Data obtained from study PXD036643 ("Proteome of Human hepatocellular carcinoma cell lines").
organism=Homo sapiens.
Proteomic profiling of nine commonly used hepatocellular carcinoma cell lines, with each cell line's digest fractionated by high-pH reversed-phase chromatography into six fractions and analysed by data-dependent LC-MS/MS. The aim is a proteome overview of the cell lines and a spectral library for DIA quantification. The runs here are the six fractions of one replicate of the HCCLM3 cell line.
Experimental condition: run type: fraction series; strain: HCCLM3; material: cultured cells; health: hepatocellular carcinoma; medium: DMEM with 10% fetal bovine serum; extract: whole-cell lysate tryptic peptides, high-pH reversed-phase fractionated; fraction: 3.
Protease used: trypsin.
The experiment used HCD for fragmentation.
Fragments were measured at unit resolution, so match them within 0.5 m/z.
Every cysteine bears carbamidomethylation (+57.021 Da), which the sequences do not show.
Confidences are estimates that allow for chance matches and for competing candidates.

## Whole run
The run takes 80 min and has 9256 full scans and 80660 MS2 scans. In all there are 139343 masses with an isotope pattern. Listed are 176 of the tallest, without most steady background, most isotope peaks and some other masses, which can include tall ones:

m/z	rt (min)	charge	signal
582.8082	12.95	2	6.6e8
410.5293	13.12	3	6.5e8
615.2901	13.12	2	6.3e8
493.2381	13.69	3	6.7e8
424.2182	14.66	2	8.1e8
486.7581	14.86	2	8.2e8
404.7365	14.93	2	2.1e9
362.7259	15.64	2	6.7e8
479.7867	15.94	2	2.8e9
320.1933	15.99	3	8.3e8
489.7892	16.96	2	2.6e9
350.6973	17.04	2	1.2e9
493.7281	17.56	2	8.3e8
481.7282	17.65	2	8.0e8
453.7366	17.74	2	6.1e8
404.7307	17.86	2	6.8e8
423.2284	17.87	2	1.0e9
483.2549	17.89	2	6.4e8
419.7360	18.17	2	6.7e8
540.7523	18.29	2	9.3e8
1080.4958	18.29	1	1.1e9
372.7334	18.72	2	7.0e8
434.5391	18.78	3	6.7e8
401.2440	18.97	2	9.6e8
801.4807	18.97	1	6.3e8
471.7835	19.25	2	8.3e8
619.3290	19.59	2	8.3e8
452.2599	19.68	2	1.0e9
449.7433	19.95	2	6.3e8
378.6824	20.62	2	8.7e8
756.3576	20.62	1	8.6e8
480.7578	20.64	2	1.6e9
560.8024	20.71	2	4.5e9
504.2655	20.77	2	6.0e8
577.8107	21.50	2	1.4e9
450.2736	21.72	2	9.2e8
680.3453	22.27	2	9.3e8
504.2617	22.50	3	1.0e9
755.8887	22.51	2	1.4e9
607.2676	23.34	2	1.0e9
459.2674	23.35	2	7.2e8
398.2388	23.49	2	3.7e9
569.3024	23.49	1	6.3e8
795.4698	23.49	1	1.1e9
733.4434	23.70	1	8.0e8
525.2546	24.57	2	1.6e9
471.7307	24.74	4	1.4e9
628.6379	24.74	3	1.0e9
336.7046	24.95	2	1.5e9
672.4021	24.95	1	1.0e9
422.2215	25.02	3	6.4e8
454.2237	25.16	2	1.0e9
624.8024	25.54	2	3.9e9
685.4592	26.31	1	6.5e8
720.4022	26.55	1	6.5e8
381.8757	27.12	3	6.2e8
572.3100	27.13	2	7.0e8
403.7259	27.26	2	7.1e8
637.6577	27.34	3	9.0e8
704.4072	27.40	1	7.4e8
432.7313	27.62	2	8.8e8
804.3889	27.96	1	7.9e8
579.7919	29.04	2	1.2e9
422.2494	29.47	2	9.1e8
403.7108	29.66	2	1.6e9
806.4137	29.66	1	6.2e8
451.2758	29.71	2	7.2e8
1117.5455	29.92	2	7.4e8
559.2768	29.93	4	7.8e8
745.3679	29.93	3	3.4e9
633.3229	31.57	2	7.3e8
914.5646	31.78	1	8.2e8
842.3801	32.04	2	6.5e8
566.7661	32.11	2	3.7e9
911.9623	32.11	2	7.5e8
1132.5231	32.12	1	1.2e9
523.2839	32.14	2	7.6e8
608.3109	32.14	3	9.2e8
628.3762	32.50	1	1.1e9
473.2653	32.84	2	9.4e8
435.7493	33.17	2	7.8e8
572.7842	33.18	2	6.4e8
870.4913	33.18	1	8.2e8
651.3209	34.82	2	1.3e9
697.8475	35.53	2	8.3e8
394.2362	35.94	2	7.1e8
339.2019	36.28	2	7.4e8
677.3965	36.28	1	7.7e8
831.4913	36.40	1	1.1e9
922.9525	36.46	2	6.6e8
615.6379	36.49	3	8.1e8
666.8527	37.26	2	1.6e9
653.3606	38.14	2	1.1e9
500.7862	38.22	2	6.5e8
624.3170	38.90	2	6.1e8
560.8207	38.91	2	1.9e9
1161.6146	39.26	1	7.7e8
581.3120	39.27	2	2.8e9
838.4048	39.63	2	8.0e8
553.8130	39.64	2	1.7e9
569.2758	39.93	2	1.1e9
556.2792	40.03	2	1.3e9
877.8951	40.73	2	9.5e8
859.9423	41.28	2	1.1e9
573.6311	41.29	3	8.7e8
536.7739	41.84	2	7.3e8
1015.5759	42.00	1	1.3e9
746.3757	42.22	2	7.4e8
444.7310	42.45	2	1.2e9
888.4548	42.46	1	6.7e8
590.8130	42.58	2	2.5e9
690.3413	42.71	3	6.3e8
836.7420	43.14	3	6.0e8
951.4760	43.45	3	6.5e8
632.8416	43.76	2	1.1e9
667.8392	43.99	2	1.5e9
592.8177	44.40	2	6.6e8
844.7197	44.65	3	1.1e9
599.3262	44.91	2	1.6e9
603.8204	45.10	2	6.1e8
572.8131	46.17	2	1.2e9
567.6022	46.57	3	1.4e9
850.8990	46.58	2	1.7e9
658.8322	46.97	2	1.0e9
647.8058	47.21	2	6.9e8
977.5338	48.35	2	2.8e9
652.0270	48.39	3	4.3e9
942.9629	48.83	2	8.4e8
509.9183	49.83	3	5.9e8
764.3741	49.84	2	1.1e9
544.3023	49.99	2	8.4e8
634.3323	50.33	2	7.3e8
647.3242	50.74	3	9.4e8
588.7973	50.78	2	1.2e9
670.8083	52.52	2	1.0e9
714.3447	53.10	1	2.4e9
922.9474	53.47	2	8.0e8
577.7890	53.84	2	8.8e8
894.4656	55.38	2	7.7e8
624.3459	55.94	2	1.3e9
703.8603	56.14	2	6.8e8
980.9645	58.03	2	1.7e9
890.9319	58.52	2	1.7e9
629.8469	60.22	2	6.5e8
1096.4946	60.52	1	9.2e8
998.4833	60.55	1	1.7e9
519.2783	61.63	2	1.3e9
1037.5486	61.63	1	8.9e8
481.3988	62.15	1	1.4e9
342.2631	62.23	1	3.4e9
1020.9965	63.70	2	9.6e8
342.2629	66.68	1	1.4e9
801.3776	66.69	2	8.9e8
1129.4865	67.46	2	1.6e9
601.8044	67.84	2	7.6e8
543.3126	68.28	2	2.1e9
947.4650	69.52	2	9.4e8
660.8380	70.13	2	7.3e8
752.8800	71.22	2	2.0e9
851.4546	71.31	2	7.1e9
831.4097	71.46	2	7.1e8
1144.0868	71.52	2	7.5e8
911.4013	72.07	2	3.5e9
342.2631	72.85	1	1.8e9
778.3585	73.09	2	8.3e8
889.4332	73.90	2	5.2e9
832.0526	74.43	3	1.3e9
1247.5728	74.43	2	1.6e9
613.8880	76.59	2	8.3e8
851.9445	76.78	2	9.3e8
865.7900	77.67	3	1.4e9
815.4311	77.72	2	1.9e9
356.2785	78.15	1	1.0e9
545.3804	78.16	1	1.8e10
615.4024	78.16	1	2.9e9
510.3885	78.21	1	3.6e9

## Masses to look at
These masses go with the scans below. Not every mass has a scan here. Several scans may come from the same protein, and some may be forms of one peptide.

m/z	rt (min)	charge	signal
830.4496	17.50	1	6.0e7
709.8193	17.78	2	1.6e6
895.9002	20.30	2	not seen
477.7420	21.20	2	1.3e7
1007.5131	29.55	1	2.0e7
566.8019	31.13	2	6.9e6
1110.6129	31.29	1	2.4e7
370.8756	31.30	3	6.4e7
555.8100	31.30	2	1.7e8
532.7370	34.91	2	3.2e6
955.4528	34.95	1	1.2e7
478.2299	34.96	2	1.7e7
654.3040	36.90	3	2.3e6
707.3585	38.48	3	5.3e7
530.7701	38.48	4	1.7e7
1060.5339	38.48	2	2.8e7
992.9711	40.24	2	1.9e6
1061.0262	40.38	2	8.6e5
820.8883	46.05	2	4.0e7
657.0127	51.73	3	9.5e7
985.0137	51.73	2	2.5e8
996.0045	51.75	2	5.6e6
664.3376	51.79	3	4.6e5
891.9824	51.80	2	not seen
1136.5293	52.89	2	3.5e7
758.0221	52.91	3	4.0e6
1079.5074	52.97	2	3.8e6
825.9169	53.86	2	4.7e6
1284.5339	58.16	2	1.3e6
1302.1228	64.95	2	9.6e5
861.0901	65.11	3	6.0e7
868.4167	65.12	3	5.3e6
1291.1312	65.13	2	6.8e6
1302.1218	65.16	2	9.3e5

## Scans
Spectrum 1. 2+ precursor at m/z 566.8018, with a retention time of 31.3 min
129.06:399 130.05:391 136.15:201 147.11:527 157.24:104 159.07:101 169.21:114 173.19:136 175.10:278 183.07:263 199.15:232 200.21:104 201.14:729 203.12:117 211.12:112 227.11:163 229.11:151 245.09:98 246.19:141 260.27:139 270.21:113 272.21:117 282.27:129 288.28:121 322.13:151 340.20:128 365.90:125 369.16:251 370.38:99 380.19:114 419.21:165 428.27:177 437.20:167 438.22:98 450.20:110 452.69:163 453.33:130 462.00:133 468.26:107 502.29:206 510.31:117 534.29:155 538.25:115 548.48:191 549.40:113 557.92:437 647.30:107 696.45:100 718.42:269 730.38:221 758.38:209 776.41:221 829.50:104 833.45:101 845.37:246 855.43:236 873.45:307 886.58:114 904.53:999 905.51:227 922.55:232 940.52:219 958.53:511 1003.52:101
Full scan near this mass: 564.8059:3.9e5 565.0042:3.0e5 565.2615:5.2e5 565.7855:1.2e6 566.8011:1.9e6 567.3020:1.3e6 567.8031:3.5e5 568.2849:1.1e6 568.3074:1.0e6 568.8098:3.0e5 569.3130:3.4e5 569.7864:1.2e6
Putative peptide: none found

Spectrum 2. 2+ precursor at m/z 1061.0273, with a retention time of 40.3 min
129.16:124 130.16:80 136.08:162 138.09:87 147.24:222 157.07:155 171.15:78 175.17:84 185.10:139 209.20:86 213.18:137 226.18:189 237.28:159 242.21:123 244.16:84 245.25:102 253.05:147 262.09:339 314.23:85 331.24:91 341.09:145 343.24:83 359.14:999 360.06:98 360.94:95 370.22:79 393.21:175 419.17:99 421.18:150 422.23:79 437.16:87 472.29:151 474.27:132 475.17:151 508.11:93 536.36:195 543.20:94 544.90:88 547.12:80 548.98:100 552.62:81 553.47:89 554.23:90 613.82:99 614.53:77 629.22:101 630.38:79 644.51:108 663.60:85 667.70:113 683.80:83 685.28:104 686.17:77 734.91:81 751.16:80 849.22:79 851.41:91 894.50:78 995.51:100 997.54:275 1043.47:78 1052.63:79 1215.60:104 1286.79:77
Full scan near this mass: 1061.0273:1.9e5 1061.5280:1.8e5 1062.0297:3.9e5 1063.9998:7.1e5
Putative peptide: AIVHDN[Deamidated]KDGTYAVTYIPDK (leaning, 75%)
Matched peaks:
- y1-H2O, 129.16
- immonium Y, 136.08
- y1, 147.24
- a2, 157.07
- b2, 185.10
- y2-H2O, 244.16
- y2, 262.09
- y3, 359.14
- y3 iso1, 360.06
- a4, 393.21
- b4, 421.18
- y4, 472.29
- b5, 536.36
- y11++, 614.53
- b8, 894.50
- b11, 1215.60
- b12, 1286.79

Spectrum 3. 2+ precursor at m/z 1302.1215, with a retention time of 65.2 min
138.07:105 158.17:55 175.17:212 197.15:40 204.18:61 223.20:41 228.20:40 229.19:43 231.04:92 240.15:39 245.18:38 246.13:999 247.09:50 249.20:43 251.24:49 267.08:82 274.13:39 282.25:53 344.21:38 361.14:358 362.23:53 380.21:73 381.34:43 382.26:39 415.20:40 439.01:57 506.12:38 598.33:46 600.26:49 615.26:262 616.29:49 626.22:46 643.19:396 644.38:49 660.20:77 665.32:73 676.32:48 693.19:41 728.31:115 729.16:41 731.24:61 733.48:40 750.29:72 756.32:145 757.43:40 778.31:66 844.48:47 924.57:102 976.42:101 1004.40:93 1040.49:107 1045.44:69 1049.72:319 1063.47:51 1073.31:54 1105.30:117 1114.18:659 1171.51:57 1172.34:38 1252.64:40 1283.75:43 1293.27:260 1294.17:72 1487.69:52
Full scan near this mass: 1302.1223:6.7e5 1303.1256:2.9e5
Putative peptide: FNDEHIPESPYLVPVIAPSDDAR with a sodium ion in place of a proton (+21.982 Da); the site is not settled (fairly confident, 90%)
Matched peaks:
- y1, 175.17
- y2-H2O, 228.20
- y2-NH3, 229.19
- b2-NH3, 245.18
- y2, 246.13
- y3-NH3, 344.21
- y3, 361.14
- y3 iso1, 362.23
- b4, 506.12
- a5, 615.26
- b5-NH3, 626.22
- b5, 643.19
- b5 iso1, 644.38
- y6, 660.20
- a6, 728.31
- y7, 731.24
- b6, 756.32
- b6 iso1, 757.43
- y8, 844.48
- y17++, 924.57
- a8, 976.42
- b8, 1004.40
- y10, 1040.49
- y19++, 1049.72
- a9, 1063.47
- b9-H2O, 1073.31
- y20-H2O++, 1105.30
- y20++, 1114.18
- y12, 1252.64
- parent-H2O++, 1293.27

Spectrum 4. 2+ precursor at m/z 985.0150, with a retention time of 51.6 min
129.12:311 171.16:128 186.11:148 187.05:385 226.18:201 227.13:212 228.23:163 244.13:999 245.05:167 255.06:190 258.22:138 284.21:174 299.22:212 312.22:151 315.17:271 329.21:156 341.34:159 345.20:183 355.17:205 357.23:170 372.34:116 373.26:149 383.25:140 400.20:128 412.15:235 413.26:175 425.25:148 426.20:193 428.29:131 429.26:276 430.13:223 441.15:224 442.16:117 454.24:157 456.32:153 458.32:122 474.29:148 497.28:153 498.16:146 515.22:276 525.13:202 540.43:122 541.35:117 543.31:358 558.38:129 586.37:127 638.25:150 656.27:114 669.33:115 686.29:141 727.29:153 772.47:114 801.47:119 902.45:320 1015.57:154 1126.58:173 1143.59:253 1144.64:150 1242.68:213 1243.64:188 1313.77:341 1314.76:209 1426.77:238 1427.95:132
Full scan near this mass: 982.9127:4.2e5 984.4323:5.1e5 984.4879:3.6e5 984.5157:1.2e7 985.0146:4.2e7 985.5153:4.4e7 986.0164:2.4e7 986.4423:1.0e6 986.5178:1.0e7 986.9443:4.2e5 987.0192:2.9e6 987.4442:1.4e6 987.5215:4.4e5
Putative peptide: DAGEGLLAVQITDQEGKPK (confident, 99%)
Matched peaks:
- y1-H2O, 129.12
- b2, 187.05
- y2-H2O, 226.18
- y2-NH3, 227.13
- y2, 244.13
- a4, 345.20
- b4-H2O or y3-NH3, 355.17
- y3, 372.34
- b4, 373.26
- b5-H2O, 412.15
- y4, 429.26
- b5, 430.13
- a6, 515.22
- b6-H2O, 525.13
- b6, 543.31
- y5, 558.38
- b7-H2O, 638.25
- b7, 656.27
- y6-NH3, 669.33
- y6, 686.29
- b8, 727.29
- y7, 801.47
- y8, 902.45
- y9, 1015.57
- y10-NH3, 1126.58
- y10, 1143.59
- y10 iso1, 1144.64
- y11, 1242.68
- y11 iso1, 1243.64
- y12, 1313.77
- y12 iso1, 1314.76
- y13, 1426.77
- y13 iso1, 1427.95

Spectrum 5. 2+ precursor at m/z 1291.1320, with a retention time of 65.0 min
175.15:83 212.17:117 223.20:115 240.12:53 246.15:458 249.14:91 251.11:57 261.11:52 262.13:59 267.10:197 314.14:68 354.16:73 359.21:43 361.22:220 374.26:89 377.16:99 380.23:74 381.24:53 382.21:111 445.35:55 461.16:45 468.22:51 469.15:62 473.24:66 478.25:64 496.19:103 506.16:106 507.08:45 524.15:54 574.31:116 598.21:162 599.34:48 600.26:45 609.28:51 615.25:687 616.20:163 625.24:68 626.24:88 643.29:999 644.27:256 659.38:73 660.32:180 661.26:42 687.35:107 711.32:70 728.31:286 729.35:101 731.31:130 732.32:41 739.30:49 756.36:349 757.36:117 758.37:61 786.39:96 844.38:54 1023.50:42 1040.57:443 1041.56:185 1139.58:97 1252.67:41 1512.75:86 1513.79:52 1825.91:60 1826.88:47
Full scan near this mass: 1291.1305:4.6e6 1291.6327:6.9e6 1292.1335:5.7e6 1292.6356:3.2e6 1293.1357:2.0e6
Relative to scan 3, the neutral mass is about 21.98 Da lighter. The peaks in common include that scan's y1, y2, y3, y6, y7, y8, y10 and y12.
Putative peptide: FNDEHIPESPYLVPVIAPSDDAR (confident, 99%)
Matched peaks:
- y1, 175.15
- y2, 246.15
- b2, 262.13
- b3-H2O, 359.21
- y3, 361.22
- b3, 377.16
- a4, 478.25
- b4, 506.16
- b4 iso1, 507.08
- a5, 615.25
- b5-H2O, 625.24
- b5-NH3, 626.24
- b5, 643.29
- b5 iso1, 644.27
- y6, 660.32
- y6 iso1, 661.26
- a6, 728.31
- y7, 731.31
- y7 iso1, 732.32
- b6-NH3, 739.30
- b6, 756.36
- b6 iso1, 757.36
- y8, 844.38
- y10-NH3, 1023.50
- y10, 1040.57
- y10 iso1, 1041.56
- y11, 1139.58
- y12, 1252.67
- y14, 1512.75
- y17, 1825.91
- y17 iso1, 1826.88

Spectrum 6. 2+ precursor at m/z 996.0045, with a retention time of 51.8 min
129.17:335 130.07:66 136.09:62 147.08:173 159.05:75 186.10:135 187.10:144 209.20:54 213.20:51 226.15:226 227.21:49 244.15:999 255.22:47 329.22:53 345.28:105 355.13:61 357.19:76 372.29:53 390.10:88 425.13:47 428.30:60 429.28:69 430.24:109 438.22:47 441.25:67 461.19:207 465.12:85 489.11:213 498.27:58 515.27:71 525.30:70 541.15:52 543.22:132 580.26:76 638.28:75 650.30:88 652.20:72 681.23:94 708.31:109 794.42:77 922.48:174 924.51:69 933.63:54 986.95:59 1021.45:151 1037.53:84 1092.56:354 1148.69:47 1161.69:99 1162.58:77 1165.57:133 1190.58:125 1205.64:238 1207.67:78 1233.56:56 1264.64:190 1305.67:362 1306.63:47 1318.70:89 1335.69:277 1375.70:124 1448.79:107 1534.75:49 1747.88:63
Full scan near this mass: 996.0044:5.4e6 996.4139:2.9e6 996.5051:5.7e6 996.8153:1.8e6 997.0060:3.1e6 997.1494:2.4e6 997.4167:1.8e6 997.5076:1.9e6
Relative to scan 4, this peptide measures about 21.98 Da heavier. Shared peaks include scan 4's b2, b5, b6, y2, y3 and y4. Moved by the same mass: that scan's y8 to 924.51, y9 to 1037.53, y10 to 1165.57, y11 to 1264.64, y12 to 1335.69.
Putative peptide: DAGEGLLAVQITDQEGKPK, carrying a sodium ion in place of a proton (+21.982 Da) at an undetermined site (fairly confident, 90%)
Matched peaks:
- y1-H2O, 129.17
- y1, 147.08
- a2, 159.05
- b2, 187.10
- y2-H2O or b3-H2O, 226.15
- y2, 244.15
- a4, 345.28
- b4-H2O, 355.13
- y3, 372.29
- y4, 429.28
- b5, 430.24
- a6, 515.27
- b6-H2O, 525.30
- b6, 543.22
- b7-H2O, 638.28
- y8, 924.51
- parent-H2O++, 986.95
- y9, 1037.53
- y10-NH3, 1148.69
- y10, 1165.57
- y11, 1264.64
- b13, 1305.67
- b13 iso1, 1306.63
- y12-NH3, 1318.70
- y12, 1335.69
- y13, 1448.79
- a15, 1534.75

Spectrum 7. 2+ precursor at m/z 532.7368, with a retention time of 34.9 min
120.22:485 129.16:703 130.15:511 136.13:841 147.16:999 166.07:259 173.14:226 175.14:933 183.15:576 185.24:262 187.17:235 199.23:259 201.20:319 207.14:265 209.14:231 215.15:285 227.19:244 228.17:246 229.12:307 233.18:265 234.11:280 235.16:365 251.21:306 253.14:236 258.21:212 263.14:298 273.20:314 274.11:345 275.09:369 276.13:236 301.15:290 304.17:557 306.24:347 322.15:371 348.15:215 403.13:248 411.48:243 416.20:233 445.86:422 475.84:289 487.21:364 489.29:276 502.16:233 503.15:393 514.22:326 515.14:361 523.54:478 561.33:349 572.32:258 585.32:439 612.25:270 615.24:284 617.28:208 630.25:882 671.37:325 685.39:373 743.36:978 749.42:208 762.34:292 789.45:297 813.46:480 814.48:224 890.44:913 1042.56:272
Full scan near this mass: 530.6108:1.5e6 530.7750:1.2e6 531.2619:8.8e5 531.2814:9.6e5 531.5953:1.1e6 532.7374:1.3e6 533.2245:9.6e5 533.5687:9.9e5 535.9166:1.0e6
Putative peptide: SSFLVDCSK with a sodium ion in place of a proton (+21.982 Da) (unlocalised) (fairly confident, 90%)
Matched peaks:
- immonium F, 120.22
- y1-H2O, 129.16
- y1, 147.16
- b2, 175.14
- y2, 234.11
- b3-H2O, 304.17
- b3, 322.15
- y7++, 445.86
- y8++, 489.29
- parent-H2O++, 523.54
- y5-H2O, 612.25
- y5, 630.25
- b6, 671.37
- y6, 743.36
- y7, 890.44

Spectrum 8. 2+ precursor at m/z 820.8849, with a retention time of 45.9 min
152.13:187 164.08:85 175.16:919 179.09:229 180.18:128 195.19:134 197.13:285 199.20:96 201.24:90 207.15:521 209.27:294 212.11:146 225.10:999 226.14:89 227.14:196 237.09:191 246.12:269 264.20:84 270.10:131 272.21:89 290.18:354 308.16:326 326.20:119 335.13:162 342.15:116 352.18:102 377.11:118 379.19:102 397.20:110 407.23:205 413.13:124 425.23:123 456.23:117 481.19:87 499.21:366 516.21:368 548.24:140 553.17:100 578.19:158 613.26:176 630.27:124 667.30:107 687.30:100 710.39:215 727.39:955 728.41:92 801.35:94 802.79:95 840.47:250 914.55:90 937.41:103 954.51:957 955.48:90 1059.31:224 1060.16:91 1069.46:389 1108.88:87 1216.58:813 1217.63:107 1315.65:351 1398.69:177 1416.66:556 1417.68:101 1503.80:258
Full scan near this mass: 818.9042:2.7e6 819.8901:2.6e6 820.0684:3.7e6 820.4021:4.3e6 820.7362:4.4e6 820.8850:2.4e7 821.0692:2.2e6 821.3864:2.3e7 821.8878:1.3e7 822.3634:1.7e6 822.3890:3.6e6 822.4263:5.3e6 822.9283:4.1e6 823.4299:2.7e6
Putative peptide: HSTVFDNLPNPEDR (confident, 99%)
Matched peaks:
- y1, 175.16
- a2, 197.13
- b2-H2O, 207.15
- b2, 225.10
- y2-H2O, 272.21
- y2, 290.18
- b3-H2O, 308.16
- b3, 326.20
- a4, 397.20
- b4-H2O, 407.23
- b4, 425.23
- y4-NH3, 499.21
- y4, 516.21
- y5-NH3, 613.26
- y5, 630.27
- b6, 687.30
- y6-NH3, 710.39
- y6, 727.39
- y6 iso1, 728.41
- b7, 801.35
- y7, 840.47
- b8, 914.55
- y8-NH3, 937.41
- y8, 954.51
- y8 iso1, 955.48
- y9, 1069.46
- y10, 1216.58
- y10 iso1, 1217.63
- y11, 1315.65
- y12-H2O, 1398.69
- y12, 1416.66
- y12 iso1, 1417.68
- y13, 1503.80

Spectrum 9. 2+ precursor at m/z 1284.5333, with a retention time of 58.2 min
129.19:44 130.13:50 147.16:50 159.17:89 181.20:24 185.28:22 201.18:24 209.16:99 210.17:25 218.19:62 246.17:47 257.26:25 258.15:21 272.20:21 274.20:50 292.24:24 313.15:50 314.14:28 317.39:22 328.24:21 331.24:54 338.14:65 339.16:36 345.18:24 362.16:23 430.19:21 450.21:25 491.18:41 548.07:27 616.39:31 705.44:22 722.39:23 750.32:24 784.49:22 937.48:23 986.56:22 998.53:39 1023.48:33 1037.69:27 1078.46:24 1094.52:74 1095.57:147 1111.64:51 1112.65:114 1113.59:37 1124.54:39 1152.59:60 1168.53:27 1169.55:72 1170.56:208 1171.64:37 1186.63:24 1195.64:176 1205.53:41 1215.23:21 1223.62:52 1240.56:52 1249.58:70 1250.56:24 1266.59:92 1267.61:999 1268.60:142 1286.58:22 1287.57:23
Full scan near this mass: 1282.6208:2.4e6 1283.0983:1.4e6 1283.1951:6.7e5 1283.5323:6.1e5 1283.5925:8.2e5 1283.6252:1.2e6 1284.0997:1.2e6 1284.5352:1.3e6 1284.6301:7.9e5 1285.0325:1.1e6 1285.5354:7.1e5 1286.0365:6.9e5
Putative peptide: WSGFSGGAIECETAENTEECIAK + a sodium ion in place of a proton (+21.982 Da) (site open) (tentative, 40%)
Matched peaks:
- y1-H2O, 129.19
- y1-NH3, 130.13
- y1, 147.16
- y2-NH3, 201.18
- y2, 218.19
- a2, 246.17
- b2, 274.20
- b3-H2O, 313.15
- a4, 450.21
- y4, 491.18
- a8, 722.39
- b8, 750.32
- y8, 986.56
- a11, 1124.54
- b11, 1152.59
- y10-H2O, 1168.53
- y10-NH3, 1169.55
- y10, 1186.63
- y11, 1287.57

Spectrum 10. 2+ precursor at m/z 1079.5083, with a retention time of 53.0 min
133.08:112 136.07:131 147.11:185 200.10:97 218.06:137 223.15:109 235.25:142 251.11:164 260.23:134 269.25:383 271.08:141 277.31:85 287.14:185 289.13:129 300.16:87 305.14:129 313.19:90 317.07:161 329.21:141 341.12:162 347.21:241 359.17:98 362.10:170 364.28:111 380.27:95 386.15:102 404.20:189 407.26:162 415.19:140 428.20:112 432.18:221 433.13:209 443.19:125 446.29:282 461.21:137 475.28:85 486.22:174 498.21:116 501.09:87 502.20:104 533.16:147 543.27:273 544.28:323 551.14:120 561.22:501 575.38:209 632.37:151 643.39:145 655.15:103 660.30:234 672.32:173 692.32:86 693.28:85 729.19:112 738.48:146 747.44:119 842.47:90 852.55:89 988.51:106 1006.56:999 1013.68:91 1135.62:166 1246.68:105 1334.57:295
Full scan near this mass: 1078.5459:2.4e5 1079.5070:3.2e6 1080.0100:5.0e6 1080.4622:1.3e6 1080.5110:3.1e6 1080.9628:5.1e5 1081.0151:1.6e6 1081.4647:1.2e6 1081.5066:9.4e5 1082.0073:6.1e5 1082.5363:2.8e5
Putative peptide: GSCGVSYIAQEPGNYEVSIK (confident, 99%)
Matched peaks:
- immonium Y, 136.07
- y1, 147.11
- y2, 260.23
- b3-H2O, 287.14
- b3, 305.14
- y3-H2O, 329.21
- y3, 347.21
- b4, 362.10
- b5-H2O, 443.19
- y4, 446.29
- b5, 461.21
- y5, 575.38
- y11++, 632.37
- y6, 738.48
- y7, 852.55
- y9-H2O, 988.51
- y9, 1006.56
- y10, 1135.62
- y12, 1334.57

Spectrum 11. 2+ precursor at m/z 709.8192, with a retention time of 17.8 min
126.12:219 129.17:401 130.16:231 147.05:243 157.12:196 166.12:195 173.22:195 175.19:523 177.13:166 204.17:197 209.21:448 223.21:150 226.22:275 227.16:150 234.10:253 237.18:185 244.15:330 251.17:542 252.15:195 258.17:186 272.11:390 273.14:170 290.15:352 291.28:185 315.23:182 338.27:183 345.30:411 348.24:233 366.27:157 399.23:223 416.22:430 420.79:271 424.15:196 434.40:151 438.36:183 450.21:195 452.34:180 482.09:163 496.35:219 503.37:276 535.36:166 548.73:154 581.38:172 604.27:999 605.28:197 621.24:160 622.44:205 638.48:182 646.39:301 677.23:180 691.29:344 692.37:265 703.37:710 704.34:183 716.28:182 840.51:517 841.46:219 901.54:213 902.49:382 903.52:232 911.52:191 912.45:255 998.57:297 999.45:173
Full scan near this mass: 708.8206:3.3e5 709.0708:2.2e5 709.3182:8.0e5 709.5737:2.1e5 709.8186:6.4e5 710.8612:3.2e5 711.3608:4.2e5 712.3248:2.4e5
Putative peptide: SSDMSAHVTSPSGR (confident, 99%)
Matched peaks:
- a2, 147.05
- b2-H2O or y1-H2O, 157.12
- y1 or b2, 175.19
- b3-H2O, 272.11
- b3, 290.15
- y4, 416.22
- y8++, 420.79
- y5, 503.37
- y6, 604.27
- y6 iso1, 605.28
- y7, 703.37
- y7 iso1, 704.34
- b7, 716.28
- y8, 840.51
- y8 iso1, 841.46
- y9, 911.52
- y10, 998.57
- y10 iso1, 999.45

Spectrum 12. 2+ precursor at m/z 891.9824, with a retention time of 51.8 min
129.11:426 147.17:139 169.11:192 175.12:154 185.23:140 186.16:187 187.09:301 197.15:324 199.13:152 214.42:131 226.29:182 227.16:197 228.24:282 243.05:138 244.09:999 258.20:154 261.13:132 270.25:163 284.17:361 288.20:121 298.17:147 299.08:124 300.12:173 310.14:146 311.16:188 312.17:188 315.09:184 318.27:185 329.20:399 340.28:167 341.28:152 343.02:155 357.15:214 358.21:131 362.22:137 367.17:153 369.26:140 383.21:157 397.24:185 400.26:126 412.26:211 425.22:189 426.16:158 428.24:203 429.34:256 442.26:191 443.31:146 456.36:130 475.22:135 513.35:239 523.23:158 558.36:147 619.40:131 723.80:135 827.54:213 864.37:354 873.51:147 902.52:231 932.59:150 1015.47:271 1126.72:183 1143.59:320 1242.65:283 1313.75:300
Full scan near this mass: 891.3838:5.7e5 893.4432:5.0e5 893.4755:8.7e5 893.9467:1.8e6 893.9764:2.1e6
Compared with scan 4, the neutral mass is about 186.07 Da lighter. Shared peaks include that scan's y4, y5, y8, y9, y10, y11 and y12. Moved by the same mass: scan 4's b4 to 187.09 (b2 here), b6 to 357.15 (b4 here).
Putative peptide: GEGLLAVQITDQEGKPK (confident, 99%)
Matched peaks:
- y1-H2O, 129.11
- y1, 147.17
- b2-H2O, 169.11
- b2, 187.09
- y2-NH3, 227.16
- b3 or y2, 244.09
- a4, 329.20
- b4, 357.15
- y4-NH3, 412.26
- y4, 429.34
- a5, 442.26
- a6, 513.35
- b6-H2O, 523.23
- y5, 558.36
- b9-NH3, 864.37
- y8, 902.52
- y9, 1015.47
- y10, 1143.59
- y11, 1242.65
- y12, 1313.75

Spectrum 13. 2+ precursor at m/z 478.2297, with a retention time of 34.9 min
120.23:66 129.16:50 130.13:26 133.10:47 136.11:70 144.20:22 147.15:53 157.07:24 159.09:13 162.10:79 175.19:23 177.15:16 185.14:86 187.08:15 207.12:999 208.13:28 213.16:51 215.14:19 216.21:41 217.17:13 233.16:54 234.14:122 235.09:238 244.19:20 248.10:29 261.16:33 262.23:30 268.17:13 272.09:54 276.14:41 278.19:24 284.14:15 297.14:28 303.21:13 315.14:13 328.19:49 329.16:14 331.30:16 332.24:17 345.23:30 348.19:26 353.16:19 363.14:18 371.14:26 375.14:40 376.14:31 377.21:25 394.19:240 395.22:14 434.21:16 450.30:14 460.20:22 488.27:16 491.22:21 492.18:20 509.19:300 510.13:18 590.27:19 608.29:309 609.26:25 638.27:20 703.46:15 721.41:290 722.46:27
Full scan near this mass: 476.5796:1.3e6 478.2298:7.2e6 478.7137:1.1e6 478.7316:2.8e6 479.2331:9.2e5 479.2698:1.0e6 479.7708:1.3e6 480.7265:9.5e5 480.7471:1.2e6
Putative peptide: SFLVDCSK (confident, 99%)
Matched peaks:
- immonium F, 120.23
- y1-H2O, 129.16
- y1, 147.15
- a2, 207.12
- y2-H2O, 216.21
- y2, 234.14
- b2, 235.09
- b3, 348.19
- y3, 394.19
- y3 iso1, 395.22
- y4-H2O, 491.22
- y4, 509.19
- y4 iso1, 510.13
- y5, 608.29
- y5 iso1, 609.26
- y6, 721.41

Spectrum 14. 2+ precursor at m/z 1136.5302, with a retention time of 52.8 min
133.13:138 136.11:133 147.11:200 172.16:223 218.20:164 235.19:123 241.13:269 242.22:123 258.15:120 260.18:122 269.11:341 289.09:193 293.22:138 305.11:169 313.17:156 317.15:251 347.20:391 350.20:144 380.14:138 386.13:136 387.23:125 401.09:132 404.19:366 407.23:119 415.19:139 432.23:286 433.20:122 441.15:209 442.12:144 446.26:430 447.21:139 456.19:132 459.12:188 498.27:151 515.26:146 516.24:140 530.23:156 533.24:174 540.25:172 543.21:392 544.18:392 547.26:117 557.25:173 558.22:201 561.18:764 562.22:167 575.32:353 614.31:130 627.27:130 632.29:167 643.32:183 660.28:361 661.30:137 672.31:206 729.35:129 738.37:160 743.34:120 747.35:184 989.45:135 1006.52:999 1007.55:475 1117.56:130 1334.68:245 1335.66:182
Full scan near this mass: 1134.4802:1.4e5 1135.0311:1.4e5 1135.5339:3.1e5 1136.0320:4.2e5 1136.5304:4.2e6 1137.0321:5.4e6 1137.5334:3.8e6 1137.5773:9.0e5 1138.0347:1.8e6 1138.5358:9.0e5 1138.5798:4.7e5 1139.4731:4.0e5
Relative to scan 10, the neutral mass is about 114.04 Da heavier. Shared peaks include scan 10's y2, y3, y4, y5, y6, y9, y11++ and y12.
Putative peptide: NGSCGVSYIAQEPGNYEVSIK (confident, 99%)
Matched peaks:
- immonium Y, 136.11
- y1, 147.11
- b2, 172.16
- b3-H2O, 241.13
- y2, 260.18
- y3, 347.20
- b4-H2O, 401.09
- y4, 446.26
- y4 iso1, 447.21
- b5-NH3, 459.12
- a6, 547.26
- b6-H2O, 557.25
- b6-NH3, 558.22
- y5, 575.32
- y11++, 632.29
- y6, 738.37
- y9-NH3, 989.45
- y9, 1006.52
- y9 iso1, 1007.55
- y10-H2O, 1117.56
- y12, 1334.68
- y12 iso1, 1335.66

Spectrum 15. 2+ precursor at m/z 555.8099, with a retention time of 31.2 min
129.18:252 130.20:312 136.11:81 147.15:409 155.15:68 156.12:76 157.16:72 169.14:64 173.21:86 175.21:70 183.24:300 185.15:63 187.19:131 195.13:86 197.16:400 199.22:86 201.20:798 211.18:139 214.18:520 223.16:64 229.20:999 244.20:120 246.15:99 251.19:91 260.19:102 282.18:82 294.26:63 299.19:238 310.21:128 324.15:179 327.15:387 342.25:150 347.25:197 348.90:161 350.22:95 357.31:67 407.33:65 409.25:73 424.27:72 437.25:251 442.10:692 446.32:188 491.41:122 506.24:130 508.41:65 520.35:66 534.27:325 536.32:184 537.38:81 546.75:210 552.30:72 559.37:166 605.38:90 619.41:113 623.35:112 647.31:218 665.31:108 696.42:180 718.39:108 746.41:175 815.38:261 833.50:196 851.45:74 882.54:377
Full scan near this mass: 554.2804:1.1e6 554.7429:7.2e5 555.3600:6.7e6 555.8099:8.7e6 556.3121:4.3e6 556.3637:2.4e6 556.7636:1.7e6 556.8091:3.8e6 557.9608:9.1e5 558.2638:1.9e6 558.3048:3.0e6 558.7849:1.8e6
Putative peptide: EVGEHLVSIK (confident, 99%)
Matched peaks:
- y1-H2O, 129.18
- y1, 147.15
- a2, 201.20
- b2-H2O, 211.18
- b2, 229.20
- y2, 260.19
- y3, 347.25
- y6++, 348.90
- y8++, 442.10
- y4, 446.32
- y9++, 491.41
- b5-H2O, 534.27
- parent-H2O++, 546.75
- b5, 552.30
- y5, 559.37
- b6-H2O, 647.31
- b6, 665.31
- y6, 696.42
- b7-H2O, 746.41
- b8-H2O, 833.50
- b8, 851.45
- y8, 882.54

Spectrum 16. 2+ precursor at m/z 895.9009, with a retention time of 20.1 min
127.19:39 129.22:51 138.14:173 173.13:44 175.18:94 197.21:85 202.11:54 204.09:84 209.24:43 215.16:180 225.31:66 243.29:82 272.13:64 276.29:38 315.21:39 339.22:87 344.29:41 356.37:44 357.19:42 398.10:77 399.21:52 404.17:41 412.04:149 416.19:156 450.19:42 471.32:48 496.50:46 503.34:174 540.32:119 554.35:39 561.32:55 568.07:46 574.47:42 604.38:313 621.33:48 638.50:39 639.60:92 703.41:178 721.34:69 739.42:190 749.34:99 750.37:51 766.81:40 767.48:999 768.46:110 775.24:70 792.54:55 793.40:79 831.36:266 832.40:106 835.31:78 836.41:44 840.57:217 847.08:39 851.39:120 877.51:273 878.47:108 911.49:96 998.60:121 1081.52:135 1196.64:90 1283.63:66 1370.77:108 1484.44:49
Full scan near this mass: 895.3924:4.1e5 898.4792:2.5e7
Compared with scan 11, the neutral mass is about 372.16 Da heavier. The peaks in common include scan 11's y4, y5, y6, y7, y8, y9 and y10.
Putative peptide: EINSSDM[Oxidation]SAHVTSPSGR (confident, 99%)
Matched peaks:
- y1, 175.18
- a2 or y2-NH3, 215.16
- b2-H2O, 225.31
- b2, 243.29
- b3-H2O, 339.22
- b3, 357.19
- y4, 416.19
- y5, 503.34
- y6, 604.38
- y7, 703.41
- b7, 793.40
- y16++, 831.36
- y8, 840.57
- y9, 911.49
- y10, 998.60

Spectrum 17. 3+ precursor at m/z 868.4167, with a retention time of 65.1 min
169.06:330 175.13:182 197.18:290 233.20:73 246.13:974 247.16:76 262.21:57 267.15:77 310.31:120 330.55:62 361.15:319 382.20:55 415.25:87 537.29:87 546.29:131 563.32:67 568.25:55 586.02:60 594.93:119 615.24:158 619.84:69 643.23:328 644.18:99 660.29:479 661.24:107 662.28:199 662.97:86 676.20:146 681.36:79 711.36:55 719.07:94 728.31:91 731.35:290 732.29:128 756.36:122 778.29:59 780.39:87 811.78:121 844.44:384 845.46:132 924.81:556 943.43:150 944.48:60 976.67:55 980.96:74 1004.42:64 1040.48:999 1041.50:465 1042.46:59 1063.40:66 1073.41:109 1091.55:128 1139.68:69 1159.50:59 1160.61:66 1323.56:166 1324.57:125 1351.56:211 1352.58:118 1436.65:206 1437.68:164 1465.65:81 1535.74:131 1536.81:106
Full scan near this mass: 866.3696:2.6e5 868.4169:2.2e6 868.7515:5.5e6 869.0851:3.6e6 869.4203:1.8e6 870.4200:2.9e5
Same neutral mass as scan 3, in a different charge state and at about the same time. The peaks in common include scan 3's y1, y2, y3, y6, y7, y8, y10 and y17++.
Putative peptide: FNDEHIPESPYLVPVIAPSDDAR, carrying a sodium ion in place of a proton (+21.982 Da) at an undetermined site (fairly confident, 90%)
Matched peaks:
- y1, 175.13
- y2, 246.13
- b2, 262.21
- y6++, 330.55
- y3, 361.15
- b9++ or y5-NH3, 546.29
- y5, 563.32
- b10++, 594.93
- a5, 615.24
- b5, 643.23
- b5 iso1, 644.18
- y6, 660.29
- y6 iso1, 661.24
- b11++, 676.20
- a6, 728.31
- y7, 731.35
- y7 iso1, 732.29
- b6, 756.36
- y8, 844.44
- y8 iso1, 845.46
- y17++, 924.81
- y9, 943.43
- y9 iso1, 944.48
- y18++, 980.96
- b8, 1004.42
- y10, 1040.48
- y10 iso1, 1041.50
- a9, 1063.40
- b9-H2O, 1073.41
- b9, 1091.55
- y11, 1139.68
- b11, 1351.56
- b11 iso1, 1352.58

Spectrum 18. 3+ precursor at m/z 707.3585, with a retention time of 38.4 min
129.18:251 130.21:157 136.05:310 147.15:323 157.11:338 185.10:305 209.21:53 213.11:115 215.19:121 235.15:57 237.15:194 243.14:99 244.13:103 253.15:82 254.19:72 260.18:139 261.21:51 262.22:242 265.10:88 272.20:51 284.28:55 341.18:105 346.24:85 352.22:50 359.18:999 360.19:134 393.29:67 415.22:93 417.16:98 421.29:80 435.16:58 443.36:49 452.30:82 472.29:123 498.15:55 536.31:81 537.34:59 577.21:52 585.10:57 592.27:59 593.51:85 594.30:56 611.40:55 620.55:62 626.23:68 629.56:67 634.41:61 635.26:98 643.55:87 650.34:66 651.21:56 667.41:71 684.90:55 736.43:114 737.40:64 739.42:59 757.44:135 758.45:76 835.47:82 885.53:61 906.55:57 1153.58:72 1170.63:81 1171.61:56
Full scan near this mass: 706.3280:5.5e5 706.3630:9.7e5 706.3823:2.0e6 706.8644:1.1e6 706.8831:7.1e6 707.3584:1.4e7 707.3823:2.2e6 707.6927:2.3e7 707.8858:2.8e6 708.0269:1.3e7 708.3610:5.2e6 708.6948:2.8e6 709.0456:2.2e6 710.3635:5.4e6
Putative peptide: AIVHDNKDGTYAVTYIPDK (confident, 99%)
Matched peaks:
- y1-H2O, 129.18
- immonium Y, 136.05
- y1, 147.15
- a2, 157.11
- b2, 185.10
- y2-H2O, 244.13
- y2, 262.22
- b3, 284.28
- y3-H2O, 341.18
- y3, 359.18
- y3 iso1, 360.19
- a4, 393.29
- b4, 421.29
- y4, 472.29
- b5, 536.31
- b12-H2O++, 634.41
- y5, 635.26
- b12++, 643.55
- b6, 650.34
- y6, 736.43
- y6 iso1, 737.40
- y7, 835.47
- y8, 906.55
- y10-NH3, 1153.58
- y10, 1170.63
- y10 iso1, 1171.61

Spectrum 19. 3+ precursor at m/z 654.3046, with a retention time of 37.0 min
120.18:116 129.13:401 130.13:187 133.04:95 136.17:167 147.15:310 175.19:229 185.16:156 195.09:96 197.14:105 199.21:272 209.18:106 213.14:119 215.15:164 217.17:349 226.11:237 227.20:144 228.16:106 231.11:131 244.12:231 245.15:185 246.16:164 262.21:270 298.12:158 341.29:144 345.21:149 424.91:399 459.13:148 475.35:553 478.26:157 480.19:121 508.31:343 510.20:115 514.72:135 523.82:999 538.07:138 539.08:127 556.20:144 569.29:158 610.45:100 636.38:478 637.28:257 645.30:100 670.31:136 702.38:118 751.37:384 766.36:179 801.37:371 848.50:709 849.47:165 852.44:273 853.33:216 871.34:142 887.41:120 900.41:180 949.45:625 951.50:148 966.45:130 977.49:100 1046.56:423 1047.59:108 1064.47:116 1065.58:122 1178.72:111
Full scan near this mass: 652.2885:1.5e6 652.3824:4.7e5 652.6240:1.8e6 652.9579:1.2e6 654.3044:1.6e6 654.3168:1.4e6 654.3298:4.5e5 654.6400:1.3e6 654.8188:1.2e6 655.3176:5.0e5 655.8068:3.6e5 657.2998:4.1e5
Putative peptide: EECHVSELEPDKYAVR (confident, 99%)
Matched peaks:
- immonium Y, 136.17
- y1, 175.19
- a2, 231.11
- y3, 345.21
- y7++, 424.91
- y4, 508.31
- b4, 556.20
- y10++, 610.45
- y5, 636.38
- y6, 751.37
- y7, 848.50
- y7 iso1, 849.47
- b7, 871.34
- b8-H2O, 966.45
- y8, 977.49

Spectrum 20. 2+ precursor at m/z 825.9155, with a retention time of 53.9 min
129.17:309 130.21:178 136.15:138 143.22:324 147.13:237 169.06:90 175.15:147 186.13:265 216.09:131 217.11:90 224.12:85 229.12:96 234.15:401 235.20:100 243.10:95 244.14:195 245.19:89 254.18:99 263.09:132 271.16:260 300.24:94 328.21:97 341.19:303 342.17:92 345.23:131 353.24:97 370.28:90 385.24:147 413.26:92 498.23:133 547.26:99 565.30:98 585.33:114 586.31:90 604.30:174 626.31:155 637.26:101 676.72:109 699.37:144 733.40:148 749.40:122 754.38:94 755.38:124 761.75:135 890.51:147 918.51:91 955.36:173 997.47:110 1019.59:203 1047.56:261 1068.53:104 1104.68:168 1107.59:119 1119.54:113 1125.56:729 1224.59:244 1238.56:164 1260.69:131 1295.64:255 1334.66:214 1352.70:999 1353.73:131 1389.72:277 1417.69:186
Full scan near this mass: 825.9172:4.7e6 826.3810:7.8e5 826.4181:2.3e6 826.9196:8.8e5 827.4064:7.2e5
Putative peptide: GAGIGGLGITVEGPSESK plus a sodium ion in place of a proton (+21.982 Da), site not determined (fairly confident, 90%)
Matched peaks:
- b2, 129.17
- y1, 147.13
- b3, 186.13
- y2, 234.15
- a4, 271.16
- a5, 328.21
- y3-H2O, 345.23
- a6, 385.24
- b6, 413.26
- a7, 498.23
- y5, 547.26
- b8-H2O, 565.30
- y6, 604.30
- y15++, 733.40
- y7, 755.38
- y9, 955.36
- a12, 1019.59
- b12, 1047.56
- y10, 1068.53
- b13, 1104.68
- y11, 1125.56
- y12, 1238.56
- a15, 1260.69
- y13, 1295.64
- y14-H2O, 1334.66
- y14, 1352.70
- y14 iso1, 1353.73
- a16, 1389.72
- b16, 1417.69

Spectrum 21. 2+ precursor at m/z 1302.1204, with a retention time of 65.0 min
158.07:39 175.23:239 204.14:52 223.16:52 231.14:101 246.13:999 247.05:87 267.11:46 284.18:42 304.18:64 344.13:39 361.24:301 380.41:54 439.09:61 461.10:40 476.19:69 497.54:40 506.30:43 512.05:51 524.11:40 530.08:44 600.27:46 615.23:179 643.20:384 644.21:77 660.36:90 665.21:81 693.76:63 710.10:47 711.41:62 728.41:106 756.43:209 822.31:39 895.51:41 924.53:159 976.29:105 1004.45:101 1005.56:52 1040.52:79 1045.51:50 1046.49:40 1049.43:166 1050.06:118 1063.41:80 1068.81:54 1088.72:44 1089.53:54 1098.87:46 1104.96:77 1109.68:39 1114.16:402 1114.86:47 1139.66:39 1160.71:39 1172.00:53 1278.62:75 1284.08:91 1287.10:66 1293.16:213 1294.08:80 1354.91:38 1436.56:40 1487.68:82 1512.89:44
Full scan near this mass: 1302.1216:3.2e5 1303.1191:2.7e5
The same neutral mass as scan 17, in a different charge state and at about the same time. Recurring here: scan 17's b8, y1, y2, y3, y6, y10, y11 and y17++.
Putative peptide: FNDEHIPESPYLVPVIAPSDDAR plus a sodium ion in place of a proton (+21.982 Da), site not determined (fairly confident, 90%)
Matched peaks:
- y1-NH3, 158.07
- y1, 175.23
- y2, 246.13
- y3-NH3, 344.13
- y3, 361.24
- y4, 476.19
- b4, 506.30
- a5, 615.23
- b5, 643.20
- b5 iso1, 644.21
- y6, 660.36
- a6, 728.41
- b6, 756.43
- y17++, 924.53
- a8, 976.29
- b8, 1004.45
- b8 iso1, 1005.56
- y10, 1040.52
- y19++, 1049.43
- a9, 1063.41
- y20++, 1114.16
- y11, 1139.66
- a10, 1160.71
- parent-H2O++, 1293.16
- y14, 1512.89

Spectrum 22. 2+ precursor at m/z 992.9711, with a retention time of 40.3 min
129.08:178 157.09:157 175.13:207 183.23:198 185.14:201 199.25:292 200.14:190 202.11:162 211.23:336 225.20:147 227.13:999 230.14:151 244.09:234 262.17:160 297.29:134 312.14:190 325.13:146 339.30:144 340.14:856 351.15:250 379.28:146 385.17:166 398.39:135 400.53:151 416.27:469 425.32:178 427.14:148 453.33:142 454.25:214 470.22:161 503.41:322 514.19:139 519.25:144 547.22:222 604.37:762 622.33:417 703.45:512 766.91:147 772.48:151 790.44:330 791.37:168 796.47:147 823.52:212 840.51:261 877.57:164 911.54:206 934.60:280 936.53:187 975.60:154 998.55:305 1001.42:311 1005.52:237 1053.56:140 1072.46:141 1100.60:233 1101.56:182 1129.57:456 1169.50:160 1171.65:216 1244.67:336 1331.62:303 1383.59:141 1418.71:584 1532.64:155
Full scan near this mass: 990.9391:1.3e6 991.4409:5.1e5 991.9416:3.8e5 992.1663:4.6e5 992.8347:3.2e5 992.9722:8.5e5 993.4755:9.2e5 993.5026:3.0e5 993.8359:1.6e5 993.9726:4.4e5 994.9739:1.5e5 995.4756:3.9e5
Compared with scan 11, this peptide measures about 566.30 Da heavier. Recurring here: that scan's y4, y5, y6, y7, y8, y9 and y10.
Putative peptide: IPEINSSDMSAHVTSPSGR (confident, 99%)
Matched peaks:
- y1-H2O, 157.09
- y1, 175.13
- a2, 183.23
- b2, 211.23
- a3, 312.14
- b3, 340.14
- y4, 416.27
- a4, 425.32
- b4, 453.33
- y5, 503.41
- y6, 604.37
- y7, 703.45
- y15++, 766.91
- y16++ or y8-NH3, 823.52
- y8, 840.51
- b17++, 877.57
- y9, 911.54
- y18++, 936.53
- y10, 998.55
- y11, 1129.57
- y12, 1244.67
- y13, 1331.62
- y14, 1418.71
- y15, 1532.64

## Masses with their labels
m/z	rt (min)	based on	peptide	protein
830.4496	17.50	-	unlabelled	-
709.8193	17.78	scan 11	SSDMSAHVTSPSGR	FLNB
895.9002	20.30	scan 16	EINSSDM[Oxidation]SAHVTSPSGR	FLNB
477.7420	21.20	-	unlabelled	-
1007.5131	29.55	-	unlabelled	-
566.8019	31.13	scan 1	unlabelled	-
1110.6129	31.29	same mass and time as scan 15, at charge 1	EVGEHLVSIK	FLNB
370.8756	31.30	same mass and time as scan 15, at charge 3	EVGEHLVSIK	FLNB
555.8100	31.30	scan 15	EVGEHLVSIK	FLNB
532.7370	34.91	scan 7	SSFLVDCSK plus a sodium ion in place of a proton (+21.982 Da), site not determined	FLNB
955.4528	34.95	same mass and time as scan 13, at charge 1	SFLVDCSK	FLNB
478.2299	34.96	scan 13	SFLVDCSK	FLNB
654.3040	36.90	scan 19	EECHVSELEPDKYAVR	FLNB
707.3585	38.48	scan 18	AIVHDNKDGTYAVTYIPDK	FLNB
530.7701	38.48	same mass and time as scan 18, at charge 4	AIVHDNKDGTYAVTYIPDK	FLNB
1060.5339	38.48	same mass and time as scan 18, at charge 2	AIVHDNKDGTYAVTYIPDK	FLNB
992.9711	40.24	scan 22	IPEINSSDMSAHVTSPSGR	FLNB
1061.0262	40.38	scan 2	AIVHDN[Deamidated]KDGTYAVTYIPDK (uncertain)	FLNB, if the peptide is right
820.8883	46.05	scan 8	HSTVFDNLPNPEDR	TF of Bos taurus, a contaminant
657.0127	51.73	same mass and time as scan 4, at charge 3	DAGEGLLAVQITDQEGKPK	FLNB
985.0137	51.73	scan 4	DAGEGLLAVQITDQEGKPK	FLNB
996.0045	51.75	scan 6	DAGEGLLAVQITDQEGKPK + a sodium ion in place of a proton (+21.982 Da) (site open)	FLNB
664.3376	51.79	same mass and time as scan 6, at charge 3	DAGEGLLAVQITDQEGKPK plus a sodium ion in place of a proton (+21.982 Da), site not determined	FLNB
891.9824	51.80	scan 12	GEGLLAVQITDQEGKPK	FLNB
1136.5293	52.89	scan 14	NGSCGVSYIAQEPGNYEVSIK	FLNB
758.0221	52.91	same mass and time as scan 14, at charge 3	NGSCGVSYIAQEPGNYEVSIK	FLNB
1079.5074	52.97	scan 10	GSCGVSYIAQEPGNYEVSIK	FLNB
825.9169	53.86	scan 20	GAGIGGLGITVEGPSESK, carrying a sodium ion in place of a proton (+21.982 Da) at an undetermined site	FLNB
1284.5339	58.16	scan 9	WSGFSGGAIECETAENTEECIAK with a sodium ion in place of a proton (+21.982 Da); the site is not settled (only a guess)	TF of Bos taurus, a contaminant, if the peptide is right
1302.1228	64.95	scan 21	FNDEHIPESPYLVPVIAPSDDAR with a sodium ion in place of a proton (+21.982 Da) (unlocalised)	FLNB
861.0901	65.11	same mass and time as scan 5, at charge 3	FNDEHIPESPYLVPVIAPSDDAR	FLNB
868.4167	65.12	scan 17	FNDEHIPESPYLVPVIAPSDDAR and a sodium ion in place of a proton (+21.982 Da), position not fixed by the fragments	FLNB
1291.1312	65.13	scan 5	FNDEHIPESPYLVPVIAPSDDAR	FLNB
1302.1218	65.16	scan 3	FNDEHIPESPYLVPVIAPSDDAR, carrying a sodium ion in place of a proton (+21.982 Da) at an undetermined site	FLNB

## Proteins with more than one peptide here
- Scans 3, 4, 5, 6, 7, 10, 11, 12, 13, 14, 15, 16, 17, 18, 19, 20, 21 and 22: 14 peptides of Filamin-B (FLNB, O75369). These scans cover residues 1355-1372, 1546-1564, 1566-1584, 1970-1979, 2121-2139, 2245-2288, 2331-2346 and 2531-2539 of its 2602 residues. Scan 2 may belong here too.